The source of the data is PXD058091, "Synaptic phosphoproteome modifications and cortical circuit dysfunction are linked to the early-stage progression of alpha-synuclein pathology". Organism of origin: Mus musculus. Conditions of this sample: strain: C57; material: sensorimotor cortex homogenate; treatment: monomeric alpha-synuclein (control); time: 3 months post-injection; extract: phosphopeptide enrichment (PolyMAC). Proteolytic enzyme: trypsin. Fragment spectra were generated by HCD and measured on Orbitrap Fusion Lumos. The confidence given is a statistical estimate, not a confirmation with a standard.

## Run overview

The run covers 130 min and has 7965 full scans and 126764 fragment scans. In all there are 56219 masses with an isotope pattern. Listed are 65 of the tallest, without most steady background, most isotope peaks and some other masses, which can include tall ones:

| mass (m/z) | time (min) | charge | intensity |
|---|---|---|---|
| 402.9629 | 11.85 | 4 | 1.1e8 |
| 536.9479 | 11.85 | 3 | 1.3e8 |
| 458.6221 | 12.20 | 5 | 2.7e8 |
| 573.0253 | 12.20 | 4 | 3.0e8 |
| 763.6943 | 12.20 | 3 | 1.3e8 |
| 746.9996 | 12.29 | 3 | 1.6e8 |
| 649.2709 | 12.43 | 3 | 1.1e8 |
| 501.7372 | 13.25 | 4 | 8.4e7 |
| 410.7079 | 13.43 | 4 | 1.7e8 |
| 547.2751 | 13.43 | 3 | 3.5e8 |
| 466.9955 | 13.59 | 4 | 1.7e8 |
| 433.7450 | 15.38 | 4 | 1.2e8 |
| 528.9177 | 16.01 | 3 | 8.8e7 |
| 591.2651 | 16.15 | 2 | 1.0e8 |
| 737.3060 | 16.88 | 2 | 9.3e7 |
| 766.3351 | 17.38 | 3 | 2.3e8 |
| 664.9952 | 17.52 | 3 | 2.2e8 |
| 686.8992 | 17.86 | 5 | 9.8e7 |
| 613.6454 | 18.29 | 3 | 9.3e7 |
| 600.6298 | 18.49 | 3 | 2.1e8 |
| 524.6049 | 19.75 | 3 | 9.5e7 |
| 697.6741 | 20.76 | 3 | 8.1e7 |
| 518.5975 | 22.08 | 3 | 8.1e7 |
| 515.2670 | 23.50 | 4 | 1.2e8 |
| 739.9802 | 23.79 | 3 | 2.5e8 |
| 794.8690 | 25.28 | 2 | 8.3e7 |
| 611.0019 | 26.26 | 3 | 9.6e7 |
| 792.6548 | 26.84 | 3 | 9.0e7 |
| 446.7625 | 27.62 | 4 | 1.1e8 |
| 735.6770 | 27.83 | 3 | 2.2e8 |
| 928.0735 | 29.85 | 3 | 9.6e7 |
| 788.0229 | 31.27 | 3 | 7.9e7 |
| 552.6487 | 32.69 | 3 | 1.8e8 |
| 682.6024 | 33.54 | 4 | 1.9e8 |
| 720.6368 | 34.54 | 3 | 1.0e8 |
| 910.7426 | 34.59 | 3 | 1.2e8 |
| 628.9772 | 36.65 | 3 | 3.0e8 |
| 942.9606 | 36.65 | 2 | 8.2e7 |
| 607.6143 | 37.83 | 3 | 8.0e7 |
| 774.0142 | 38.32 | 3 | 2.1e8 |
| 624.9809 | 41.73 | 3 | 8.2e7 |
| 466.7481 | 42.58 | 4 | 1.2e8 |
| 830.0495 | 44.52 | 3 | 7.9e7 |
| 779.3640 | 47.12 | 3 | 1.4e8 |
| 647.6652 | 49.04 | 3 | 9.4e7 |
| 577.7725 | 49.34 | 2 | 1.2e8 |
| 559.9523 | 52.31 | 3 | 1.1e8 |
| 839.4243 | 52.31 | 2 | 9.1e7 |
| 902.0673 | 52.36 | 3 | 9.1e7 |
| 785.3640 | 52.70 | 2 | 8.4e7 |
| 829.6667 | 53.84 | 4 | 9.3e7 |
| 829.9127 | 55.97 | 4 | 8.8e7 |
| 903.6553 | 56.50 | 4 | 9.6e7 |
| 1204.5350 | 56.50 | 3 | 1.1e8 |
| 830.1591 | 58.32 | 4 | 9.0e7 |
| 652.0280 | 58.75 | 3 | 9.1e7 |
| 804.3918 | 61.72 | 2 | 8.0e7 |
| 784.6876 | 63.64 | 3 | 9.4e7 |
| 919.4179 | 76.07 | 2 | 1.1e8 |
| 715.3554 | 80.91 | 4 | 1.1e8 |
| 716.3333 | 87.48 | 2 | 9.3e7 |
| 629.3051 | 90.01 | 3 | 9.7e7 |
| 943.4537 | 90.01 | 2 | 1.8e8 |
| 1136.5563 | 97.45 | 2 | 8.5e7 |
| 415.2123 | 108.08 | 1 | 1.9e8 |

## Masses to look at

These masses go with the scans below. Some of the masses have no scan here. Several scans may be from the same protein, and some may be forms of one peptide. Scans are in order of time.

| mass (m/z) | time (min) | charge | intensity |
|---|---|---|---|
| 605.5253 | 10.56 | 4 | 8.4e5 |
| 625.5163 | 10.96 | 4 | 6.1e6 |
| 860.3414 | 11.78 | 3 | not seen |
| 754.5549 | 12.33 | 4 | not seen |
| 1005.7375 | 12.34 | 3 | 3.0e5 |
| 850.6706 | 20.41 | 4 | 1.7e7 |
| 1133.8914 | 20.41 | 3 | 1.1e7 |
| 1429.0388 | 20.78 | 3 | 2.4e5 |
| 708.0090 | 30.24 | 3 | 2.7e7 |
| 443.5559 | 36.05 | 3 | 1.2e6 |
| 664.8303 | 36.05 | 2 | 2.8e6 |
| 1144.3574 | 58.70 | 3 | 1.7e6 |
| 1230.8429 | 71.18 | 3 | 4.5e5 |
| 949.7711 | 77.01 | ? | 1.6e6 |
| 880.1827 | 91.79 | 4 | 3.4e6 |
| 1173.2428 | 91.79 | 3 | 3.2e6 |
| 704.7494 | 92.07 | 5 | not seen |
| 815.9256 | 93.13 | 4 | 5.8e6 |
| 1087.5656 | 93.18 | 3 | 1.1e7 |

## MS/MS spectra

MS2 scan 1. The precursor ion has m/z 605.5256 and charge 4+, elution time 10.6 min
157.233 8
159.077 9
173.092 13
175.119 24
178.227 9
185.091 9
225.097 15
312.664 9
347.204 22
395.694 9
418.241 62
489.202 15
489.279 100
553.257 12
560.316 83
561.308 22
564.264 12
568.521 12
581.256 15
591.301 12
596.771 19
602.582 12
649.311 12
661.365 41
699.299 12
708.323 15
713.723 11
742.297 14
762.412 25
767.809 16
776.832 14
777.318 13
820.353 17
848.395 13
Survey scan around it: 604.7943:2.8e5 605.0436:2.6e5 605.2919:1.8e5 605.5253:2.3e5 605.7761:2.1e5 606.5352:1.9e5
Leading candidate: HSDSGSDSKHDATASSSTTAAATAR - probable
Protein: Protein bassoon (Bsn, O88737)
Assigned peaks: y5 at 489.279; y6 at 560.316; y4 at 418.241; y7 at 661.365; y8 at 762.412; y1 at 175.119; y3 at 347.204; b2 at 225.097; internal AT at 173.092; internal AS at 159.077

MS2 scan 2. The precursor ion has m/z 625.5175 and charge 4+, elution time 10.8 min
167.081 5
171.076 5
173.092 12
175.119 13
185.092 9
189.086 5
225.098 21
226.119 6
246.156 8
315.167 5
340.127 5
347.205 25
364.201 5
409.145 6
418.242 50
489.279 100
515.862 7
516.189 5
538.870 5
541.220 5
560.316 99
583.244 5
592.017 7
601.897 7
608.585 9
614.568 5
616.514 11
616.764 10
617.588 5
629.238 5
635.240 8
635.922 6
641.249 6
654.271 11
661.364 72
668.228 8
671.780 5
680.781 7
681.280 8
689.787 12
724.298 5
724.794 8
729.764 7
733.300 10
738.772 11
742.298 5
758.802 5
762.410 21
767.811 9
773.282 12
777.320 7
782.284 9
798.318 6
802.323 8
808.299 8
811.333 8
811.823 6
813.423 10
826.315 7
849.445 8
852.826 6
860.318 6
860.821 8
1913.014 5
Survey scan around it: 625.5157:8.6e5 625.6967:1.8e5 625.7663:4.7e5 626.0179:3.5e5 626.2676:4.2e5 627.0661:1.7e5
Leading candidate: HSDS(+79.97)GSDSKHDATASSSTTAAATAR - possible; or HSDSGS(+79.97)DSKHDATASSSTTAAATAR - unlikely; or HSDSGSDS(+79.97)KHDATASSSTTAAATAR - unlikely; or HSDSGSDSKHDAT(+79.97)ASSSTTAAATAR - unlikely
Protein: Protein bassoon (Bsn, O88737)
Assigned peaks (best match): y5 at 489.279; y6 at 560.316; y7 at 661.364; y4 at 418.242; y3 at 347.205; y8 at 762.410; b2 at 225.098; y1 at 175.119; b14-H3PO4^2 at 689.787; internal AT at 173.092; b15-H2O^2 at 773.282; b14^2 at 738.772; b13-H3PO4^2 at 654.271; b15-H3PO4^2 at 733.300; b15^2 at 782.284; y9 at 849.445; b17-H2O^2+i at 860.821; b7-H3PO4 at 668.228; y2 at 246.156; b14-H2O^2 at 729.764; b17-H2O^2 at 860.318; b4-H3PO4 at 409.145; internal TAAA at 315.167; internal ST-H2O at 171.076; b3 at 340.127; internal ST at 189.086

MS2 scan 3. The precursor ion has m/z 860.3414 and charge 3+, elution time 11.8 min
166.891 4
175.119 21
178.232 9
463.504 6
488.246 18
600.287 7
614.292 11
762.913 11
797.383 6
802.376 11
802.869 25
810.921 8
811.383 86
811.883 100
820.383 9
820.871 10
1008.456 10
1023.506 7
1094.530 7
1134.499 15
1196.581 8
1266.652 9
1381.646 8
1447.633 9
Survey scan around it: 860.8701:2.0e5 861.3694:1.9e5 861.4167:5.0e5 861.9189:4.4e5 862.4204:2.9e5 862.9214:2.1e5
Leading candidate: HS(+79.97)DSGSDS(+79.97)KHDATASSSTTAAATAR - unlikely; or HS(+79.97)DSGS(+79.97)DSKHDATASSSTTAAATAR - unlikely; or HS(+79.97)DS(+79.97)GSDSKHDATASSSTTAAATAR - unlikely; or HSDSGS(+79.97)DS(+79.97)KHDATASSSTTAAATAR - unlikely
Protein: Protein bassoon (Bsn, O88737), if the peptide is right
Assigned peaks (best match): y1 at 175.119; y20^2 at 1008.456; y14 at 1266.652; y15 at 1381.646; y12 at 1094.530; y11 at 1023.506

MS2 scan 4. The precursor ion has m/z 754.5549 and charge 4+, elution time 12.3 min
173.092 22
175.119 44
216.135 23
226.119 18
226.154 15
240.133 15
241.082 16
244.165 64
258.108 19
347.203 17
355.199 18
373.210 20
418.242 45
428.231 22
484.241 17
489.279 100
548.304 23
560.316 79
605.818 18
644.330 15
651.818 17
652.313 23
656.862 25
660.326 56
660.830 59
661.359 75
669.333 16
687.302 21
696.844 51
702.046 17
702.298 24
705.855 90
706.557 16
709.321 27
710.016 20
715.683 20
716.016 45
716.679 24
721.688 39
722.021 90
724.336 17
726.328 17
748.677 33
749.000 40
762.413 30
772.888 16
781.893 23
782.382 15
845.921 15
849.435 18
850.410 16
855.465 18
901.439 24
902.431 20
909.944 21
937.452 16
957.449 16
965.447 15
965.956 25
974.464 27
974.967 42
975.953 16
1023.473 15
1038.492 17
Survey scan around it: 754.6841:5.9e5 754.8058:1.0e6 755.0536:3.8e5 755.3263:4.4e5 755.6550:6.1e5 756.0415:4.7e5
Leading candidate: LSRHS(+79.97)DSGSDSKHDAT(+79.97)AS(+79.97)SSTTAAATAR - unlikely; or LSRHS(+79.97)DSGSDSKHDAT(+79.97)ASS(+79.97)STTAAATAR - unlikely; or LSRHS(+79.97)DSGSDS(+79.97)KHDAT(+79.97)ASSSTTAAATAR - unlikely; or LSRHSDS(+79.97)GSDSKHDAT(+79.97)AS(+79.97)SSTTAAATAR - unlikely
Protein: Protein bassoon (Bsn, O88737), if the peptide is right
Assigned peaks (best match): y5 at 489.279; y6 at 560.316; y7 at 661.359; y4 at 418.242; y1 at 175.119; y8 at 762.413; y9 at 849.435; y3 at 347.203; y7-NH3 at 644.330

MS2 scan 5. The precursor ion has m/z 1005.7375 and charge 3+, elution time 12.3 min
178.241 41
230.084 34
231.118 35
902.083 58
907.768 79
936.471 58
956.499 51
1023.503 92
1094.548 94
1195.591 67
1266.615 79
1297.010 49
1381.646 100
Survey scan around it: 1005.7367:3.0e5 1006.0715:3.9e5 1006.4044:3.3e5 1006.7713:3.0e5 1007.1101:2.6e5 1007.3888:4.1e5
Leading candidate: LSRHS(+79.97)DS(+79.97)GSDS(+79.97)KHDATASSSTTAAATAR - unlikely; or LS(+79.97)RHS(+79.97)DSGSDS(+79.97)KHDATASSSTTAAATAR - unlikely; or LS(+79.97)RHSDS(+79.97)GSDS(+79.97)KHDATASSSTTAAATAR - unlikely; or LS(+79.97)RHS(+79.97)DSGS(+79.97)DSKHDATASSSTTAAATAR - unlikely
Protein: Protein bassoon (Bsn, O88737), if the peptide is right
Assigned peaks (best match): y15 at 1381.646; y12 at 1094.548; y11 at 1023.503; y14 at 1266.615; y13 at 1195.591; y10 at 936.471

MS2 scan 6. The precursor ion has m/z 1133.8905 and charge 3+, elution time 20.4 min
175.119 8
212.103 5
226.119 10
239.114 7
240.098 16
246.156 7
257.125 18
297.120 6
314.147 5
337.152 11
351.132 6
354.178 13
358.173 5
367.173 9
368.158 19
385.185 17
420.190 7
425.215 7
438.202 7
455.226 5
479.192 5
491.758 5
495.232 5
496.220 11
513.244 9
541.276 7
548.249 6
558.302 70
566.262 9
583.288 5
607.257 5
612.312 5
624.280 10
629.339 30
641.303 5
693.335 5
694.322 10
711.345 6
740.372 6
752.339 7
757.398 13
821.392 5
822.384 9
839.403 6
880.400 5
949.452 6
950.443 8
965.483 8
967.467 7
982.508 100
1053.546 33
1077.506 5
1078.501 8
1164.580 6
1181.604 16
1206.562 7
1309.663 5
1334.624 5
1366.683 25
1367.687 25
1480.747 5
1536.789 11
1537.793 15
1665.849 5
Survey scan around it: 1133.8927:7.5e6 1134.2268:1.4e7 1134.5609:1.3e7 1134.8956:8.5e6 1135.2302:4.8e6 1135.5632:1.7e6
Leading candidate: QPQTQQQQQQQQQQQGLGQQAPQQAPSQAR - confident
Protein: Protein bassoon (Bsn, O88737)
Assigned peaks: y9 at 982.508; y5 at 558.302; y10 at 1053.546; y6 at 629.339; y13+i at 1367.687; y13 at 1366.683; internal QQ at 257.125; internal QQQ at 385.185; y11 at 1181.604; y15+i at 1537.793; y7 at 757.398; b3 at 354.178; b3-NH3 at 337.152; y15 at 1536.789; b6-NH3 at 694.322; b2 at 226.119; b5-NH3 at 566.262; b7-NH3 at 822.384; internal QQQQ at 513.244; b8-NH3 at 950.443; b9-NH3 at 1078.501; y1 at 175.119; y9-NH3 at 965.483; y5-NH3 at 541.276; b4-NH3 at 438.202; b8 at 967.467; y2 at 246.156; internal QQAP at 425.215; b10-NH3 at 1206.562; b6 at 711.345; b8-H2O at 949.452; y7-NH3 at 740.372; b7 at 839.403; y11-NH3 at 1164.580; internal QQG at 314.147; b5 at 583.288; y6-NH3 at 612.312; b9-H2O at 1077.506; b7-H2O at 821.392; y12 at 1309.663; b6-H2O at 693.335; y9^2 at 491.758; internal QTQ at 358.173; b4 at 455.226

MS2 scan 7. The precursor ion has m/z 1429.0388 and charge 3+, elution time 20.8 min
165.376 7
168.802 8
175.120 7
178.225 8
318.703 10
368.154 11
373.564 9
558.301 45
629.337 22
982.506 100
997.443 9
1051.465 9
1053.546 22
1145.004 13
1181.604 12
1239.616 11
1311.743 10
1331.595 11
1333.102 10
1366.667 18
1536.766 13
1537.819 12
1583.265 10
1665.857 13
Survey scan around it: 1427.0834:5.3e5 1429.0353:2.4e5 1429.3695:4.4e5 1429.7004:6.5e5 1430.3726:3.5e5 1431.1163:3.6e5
Compared with scan 6, the neutral mass is about 885.44 Da heavier. The peaks in common include scan 6's y1, y5, y6, y9, y10 and y11. Moved by the same mass: scan 6's b3 to 1239.616 (b12 here).
Leading candidate: QTPSGTASRQPQTQQQQQQQQQQQGLGQQAPQQAPSQAR - possible
Protein: Protein bassoon (Bsn, O88737), if the peptide is right
Assigned peaks: y9 at 982.506; y5 at 558.301; y6 at 629.337; y10 at 1053.546; y11 at 1181.604; b12 at 1239.616; y1 at 175.120

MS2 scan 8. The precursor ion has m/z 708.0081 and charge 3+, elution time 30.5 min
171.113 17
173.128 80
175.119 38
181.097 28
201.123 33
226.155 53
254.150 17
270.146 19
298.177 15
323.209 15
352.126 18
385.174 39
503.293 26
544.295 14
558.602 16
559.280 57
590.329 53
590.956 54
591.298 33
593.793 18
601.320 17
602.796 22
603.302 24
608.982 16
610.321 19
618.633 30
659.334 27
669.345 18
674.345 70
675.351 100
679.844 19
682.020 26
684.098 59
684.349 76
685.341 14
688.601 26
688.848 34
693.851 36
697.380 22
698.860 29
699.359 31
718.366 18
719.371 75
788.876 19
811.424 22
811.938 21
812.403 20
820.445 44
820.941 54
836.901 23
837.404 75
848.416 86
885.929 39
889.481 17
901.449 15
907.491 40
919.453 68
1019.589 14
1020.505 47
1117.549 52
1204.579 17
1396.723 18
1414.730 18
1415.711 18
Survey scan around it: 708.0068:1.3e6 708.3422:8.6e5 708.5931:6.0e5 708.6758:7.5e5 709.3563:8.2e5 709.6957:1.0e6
Leading candidate: SLS(+79.97)DPKPLSPTAEESAKER - likely; or S(+79.97)LSDPKPLSPTAEESAKER - unlikely
Protein: Protein bassoon (Bsn, O88737)
Assigned peaks (best match): parent-H3PO4^3 at 675.351; y7 at 848.416; a2 at 173.128; y6 at 719.371; y8 at 919.453; y10^2 at 559.280; y15^2+i at 820.941; y5 at 590.329; internal PK at 226.155; y10 at 1117.549; y9 at 1020.505; y15^2 at 820.445; b9-H3PO4 at 907.491; b4-H3PO4 at 385.174; y1 at 175.119; b2 at 201.123; y13-NH3^2 at 699.359; y13-H2O^2 at 698.860; y12^2 at 659.334; y4 at 503.293; y11^2+i at 603.302; y15-H2O^2 at 811.424; y11^2 at 602.796; y15-NH3^2 at 811.938; b6-H3PO4 at 610.321; b3-H3PO4 at 270.146; y11-H2O^2 at 593.793; y13-H2O at 1396.723; y13 at 1414.730; y11 at 1204.579; internal PLS at 298.177; y8-H2O at 901.449; internal PKP at 323.209

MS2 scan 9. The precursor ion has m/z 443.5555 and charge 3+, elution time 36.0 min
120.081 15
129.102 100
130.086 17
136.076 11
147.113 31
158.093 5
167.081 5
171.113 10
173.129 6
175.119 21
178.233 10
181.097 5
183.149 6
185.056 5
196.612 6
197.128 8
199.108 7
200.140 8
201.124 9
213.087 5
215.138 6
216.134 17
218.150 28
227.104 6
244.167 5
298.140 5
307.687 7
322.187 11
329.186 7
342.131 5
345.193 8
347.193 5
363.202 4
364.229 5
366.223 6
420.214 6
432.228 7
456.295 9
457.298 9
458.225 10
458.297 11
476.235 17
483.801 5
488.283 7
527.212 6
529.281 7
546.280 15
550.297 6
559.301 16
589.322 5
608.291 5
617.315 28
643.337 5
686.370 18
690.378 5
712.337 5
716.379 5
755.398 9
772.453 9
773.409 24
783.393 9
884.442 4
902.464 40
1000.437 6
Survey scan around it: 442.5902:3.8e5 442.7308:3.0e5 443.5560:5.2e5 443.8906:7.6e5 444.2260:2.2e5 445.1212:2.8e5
Leading candidate: ISKFS(+79.97)PIEEAK - confident
Protein: Protein bassoon (Bsn, O88737)
Assigned peaks: y1-H2O at 129.102; y8-H3PO4 at 902.464; y1 at 147.113; y2 at 218.150; y6 at 686.370; y1-NH3 at 130.086; y4 at 476.235; y10-H3PO4^2 at 559.301; imm. F at 120.081; y4-H2O at 458.225; y7-H3PO4 at 755.398; b2 at 201.124; internal SKF-H2O at 345.193; y2-H2O at 200.140; y3-H2O at 329.186; a2 at 173.129; y8 at 1000.437; y10^2 at 608.291; y3 at 347.193; y5 at 589.322; internal SKF at 363.202

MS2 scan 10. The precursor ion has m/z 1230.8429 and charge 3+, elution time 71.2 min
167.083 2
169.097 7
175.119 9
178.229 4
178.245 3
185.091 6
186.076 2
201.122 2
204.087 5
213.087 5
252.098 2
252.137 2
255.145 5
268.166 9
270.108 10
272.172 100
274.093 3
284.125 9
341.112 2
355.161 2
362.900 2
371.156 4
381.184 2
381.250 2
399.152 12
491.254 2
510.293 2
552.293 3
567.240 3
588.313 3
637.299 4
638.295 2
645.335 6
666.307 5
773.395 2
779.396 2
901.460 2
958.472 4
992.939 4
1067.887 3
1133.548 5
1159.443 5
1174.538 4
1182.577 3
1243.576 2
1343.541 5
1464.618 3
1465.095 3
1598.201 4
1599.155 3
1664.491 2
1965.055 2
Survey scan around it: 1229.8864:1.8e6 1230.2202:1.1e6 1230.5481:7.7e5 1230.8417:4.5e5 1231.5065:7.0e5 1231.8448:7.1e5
Leading candidate: DPGEPAVLEGPTLPC(+57.02)C(+57.02)YGRGEEES(+79.97)EEDSYDPR - possible; or DPGEPAVLEGPT(+79.97)LPC(+57.02)C(+57.02)YGRGEEESEEDSYDPR - unlikely; or DPGEPAVLEGPTLPC(+57.02)C(+57.02)Y(+79.97)GRGEEESEEDSYDPR - unlikely; or DPGEPAVLEGPTLPC(+57.02)C(+57.02)YGRGEEESEEDS(+79.97)YDPR - unlikely
Protein: Protein bassoon (Bsn, O88737)
Assigned peaks (best match): y2 at 272.172; b4 at 399.152; b3 at 270.108; internal PAV at 268.166; y1 at 175.119; internal PGE at 284.125; internal PA at 169.097; a2 at 185.091; b2 at 213.087; y2-NH3 at 255.145; b7 at 666.307; y5 at 637.299; a4 at 371.156; b6 at 567.240; b3-H2O at 252.098; internal GEPA at 355.161; b8 at 779.396; internal PAVL at 381.250; internal PAVLE at 510.293

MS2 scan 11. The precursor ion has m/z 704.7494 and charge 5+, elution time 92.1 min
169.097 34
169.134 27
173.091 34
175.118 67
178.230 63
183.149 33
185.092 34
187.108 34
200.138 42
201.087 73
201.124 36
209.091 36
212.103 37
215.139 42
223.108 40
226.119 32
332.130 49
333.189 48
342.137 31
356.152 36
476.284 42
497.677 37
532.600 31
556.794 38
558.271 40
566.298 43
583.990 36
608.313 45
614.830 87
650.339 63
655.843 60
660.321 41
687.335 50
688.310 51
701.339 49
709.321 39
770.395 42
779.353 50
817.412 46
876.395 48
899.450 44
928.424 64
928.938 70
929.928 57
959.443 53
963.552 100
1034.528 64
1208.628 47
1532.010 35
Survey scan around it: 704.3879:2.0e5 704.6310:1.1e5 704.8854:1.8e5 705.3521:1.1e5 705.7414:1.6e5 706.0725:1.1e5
Leading candidate: ISKFS(+79.97)PIEEAKDVESDLASYPPPTVSSSLTSR via the M+2 peak - likely; or IS(+79.97)KFSPIEEAKDVESDLASYPPPTVSSSLTSR via the M+2 peak - unlikely
Protein: Protein bassoon (Bsn, O88737)
Assigned peaks (best match): y12^2 at 614.830; y1 at 175.118; y10 at 1034.528; b16^2 at 928.424; y6 at 650.339; y11^2 at 566.298; b4 at 476.284; b2 at 201.124

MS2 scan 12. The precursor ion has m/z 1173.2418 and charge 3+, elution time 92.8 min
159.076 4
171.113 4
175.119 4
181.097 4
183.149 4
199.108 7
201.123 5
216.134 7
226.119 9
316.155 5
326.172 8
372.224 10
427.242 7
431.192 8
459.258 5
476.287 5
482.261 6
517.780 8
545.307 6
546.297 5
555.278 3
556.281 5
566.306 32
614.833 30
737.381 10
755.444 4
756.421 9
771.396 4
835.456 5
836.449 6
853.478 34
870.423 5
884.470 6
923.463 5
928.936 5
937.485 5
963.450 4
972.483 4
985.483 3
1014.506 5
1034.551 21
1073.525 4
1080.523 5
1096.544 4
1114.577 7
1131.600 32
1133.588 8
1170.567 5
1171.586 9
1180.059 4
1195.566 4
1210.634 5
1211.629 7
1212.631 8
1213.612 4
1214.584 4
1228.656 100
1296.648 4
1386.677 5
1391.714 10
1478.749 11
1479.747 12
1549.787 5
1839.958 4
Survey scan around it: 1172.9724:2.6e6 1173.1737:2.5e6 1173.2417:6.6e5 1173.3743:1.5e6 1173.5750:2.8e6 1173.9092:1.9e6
Leading candidate: ISKFS(+79.97)PIEEAKDVESDLASYPPPTVSSSLTSR - probable
Protein: Protein bassoon (Bsn, O88737)
Assigned peaks: y12 at 1228.656; y11^2 at 566.306; y11 at 1131.600; y12^2 at 614.833; y10 at 1034.551; y14+i at 1479.747; y14 at 1478.749; y13 at 1391.714; y7 at 737.381; y10^2 at 517.780; y12-NH3+i at 1212.631; y12-NH3 at 1211.629; internal PT at 199.108; y11-NH3 at 1114.577; internal SK at 216.134; y8 at 836.449; b5-H3PO4 at 545.307; internal PPTVS at 482.261; b4 at 476.287; y12-H2O at 1210.634; b4-NH3 at 459.258; y15 at 1549.787; b2 at 201.123; internal AS at 159.076; y1 at 175.119; internal PT-H2O at 181.097; b20-H3PO4^2 at 1096.544; internal PT-CO at 171.113; b7-H3PO4 at 755.444

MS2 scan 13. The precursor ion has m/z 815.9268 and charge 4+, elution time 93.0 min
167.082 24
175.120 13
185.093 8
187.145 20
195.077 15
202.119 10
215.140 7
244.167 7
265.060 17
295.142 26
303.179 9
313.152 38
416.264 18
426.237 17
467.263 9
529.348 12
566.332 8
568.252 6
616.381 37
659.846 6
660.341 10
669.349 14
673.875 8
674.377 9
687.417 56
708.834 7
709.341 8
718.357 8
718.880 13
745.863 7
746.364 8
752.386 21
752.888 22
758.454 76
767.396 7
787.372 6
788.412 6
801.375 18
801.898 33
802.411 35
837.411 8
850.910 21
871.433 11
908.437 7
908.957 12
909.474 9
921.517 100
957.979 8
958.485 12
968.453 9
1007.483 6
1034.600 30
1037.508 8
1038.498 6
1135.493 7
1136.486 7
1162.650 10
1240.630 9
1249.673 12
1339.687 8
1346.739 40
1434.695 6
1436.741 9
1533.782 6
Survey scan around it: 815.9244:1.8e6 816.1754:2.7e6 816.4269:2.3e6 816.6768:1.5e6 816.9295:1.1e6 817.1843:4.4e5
Leading candidate: TLPS(+79.97)PPPEEAHLPLAGQVPSQLYAASLLQR - probable
Protein: Protein bassoon (Bsn, O88737)
Assigned peaks: y8 at 921.517; y7 at 758.454; y6 at 687.417; y12 at 1346.739; internal PSQ at 313.152; y5 at 616.381; y9 at 1034.600; internal PSQ-H2O at 295.142; internal PS-H2O at 167.082; a2 at 187.145; y3 at 416.264; internal PS(+79.97) at 265.060; internal PSQL at 426.237; y1 at 175.120; b18^2+i at 958.485; y4 at 529.348; y10 at 1162.650; internal PSQLYA at 660.341; y2 at 303.179; y12^2+i at 674.377; internal PLAGQ at 467.263; internal PLAGQV at 566.332; y12^2 at 673.875; b18^2 at 957.979; internal PS at 185.093; b2 at 215.140; b17^2 at 908.437

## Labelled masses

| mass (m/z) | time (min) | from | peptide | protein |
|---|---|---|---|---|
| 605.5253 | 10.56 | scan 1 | HSDSGSDSKHDATASSSTTAAATAR | Bsn |
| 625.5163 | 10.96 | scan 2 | HSDS(+79.97)GSDSKHDATASSSTTAAATAR (site uncertain) | Bsn |
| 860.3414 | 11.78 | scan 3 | HS(+79.97)DSGSDS(+79.97)KHDATASSSTTAAATAR (only a guess) | Bsn, if the peptide is right |
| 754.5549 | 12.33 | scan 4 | LSRHS(+79.97)DSGSDSKHDAT(+79.97)AS(+79.97)SSTTAAATAR (only a guess) | Bsn, if the peptide is right |
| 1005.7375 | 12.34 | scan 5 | LSRHS(+79.97)DS(+79.97)GSDS(+79.97)KHDATASSSTTAAATAR (only a guess) | Bsn, if the peptide is right |
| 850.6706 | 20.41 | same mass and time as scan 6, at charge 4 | QPQTQQQQQQQQQQQGLGQQAPQQAPSQAR | Bsn |
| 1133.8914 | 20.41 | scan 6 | QPQTQQQQQQQQQQQGLGQQAPQQAPSQAR | Bsn |
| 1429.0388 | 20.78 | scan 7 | QTPSGTASRQPQTQQQQQQQQQQQGLGQQAPQQAPSQAR (uncertain) | Bsn, if the peptide is right |
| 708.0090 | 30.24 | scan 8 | SLS(+79.97)DPKPLSPTAEESAKER (site uncertain) | Bsn |
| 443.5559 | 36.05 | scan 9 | ISKFS(+79.97)PIEEAK | Bsn |
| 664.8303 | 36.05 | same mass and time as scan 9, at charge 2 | ISKFS(+79.97)PIEEAK | Bsn |
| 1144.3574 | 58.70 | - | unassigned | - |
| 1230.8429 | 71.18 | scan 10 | DPGEPAVLEGPTLPC(+57.02)C(+57.02)YGRGEEES(+79.97)EEDSYDPR (site uncertain) | Bsn |
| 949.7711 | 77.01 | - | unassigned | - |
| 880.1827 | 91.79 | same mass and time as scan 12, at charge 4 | ISKFS(+79.97)PIEEAKDVESDLASYPPPTVSSSLTSR | Bsn |
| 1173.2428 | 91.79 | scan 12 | ISKFS(+79.97)PIEEAKDVESDLASYPPPTVSSSLTSR | Bsn |
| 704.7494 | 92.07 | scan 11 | ISKFS(+79.97)PIEEAKDVESDLASYPPPTVSSSLTSR via the M+2 peak (site uncertain) | Bsn |
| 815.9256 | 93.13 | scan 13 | TLPS(+79.97)PPPEEAHLPLAGQVPSQLYAASLLQR | Bsn |
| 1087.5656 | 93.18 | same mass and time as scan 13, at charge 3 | TLPS(+79.97)PPPEEAHLPLAGQVPSQLYAASLLQR | Bsn |

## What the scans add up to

- Scans 1, 2, 6, 8, 9, 10, 11, 12 and 13: 7 peptides of Protein bassoon (Bsn, O88737). These scans cover residues 2644-2668, 2858-2876, 2905-2934, 3278-3309, 3378-3409 and 3784-3813 of its 3942 residues. Scans 3, 4, 5 and 7 may belong here too.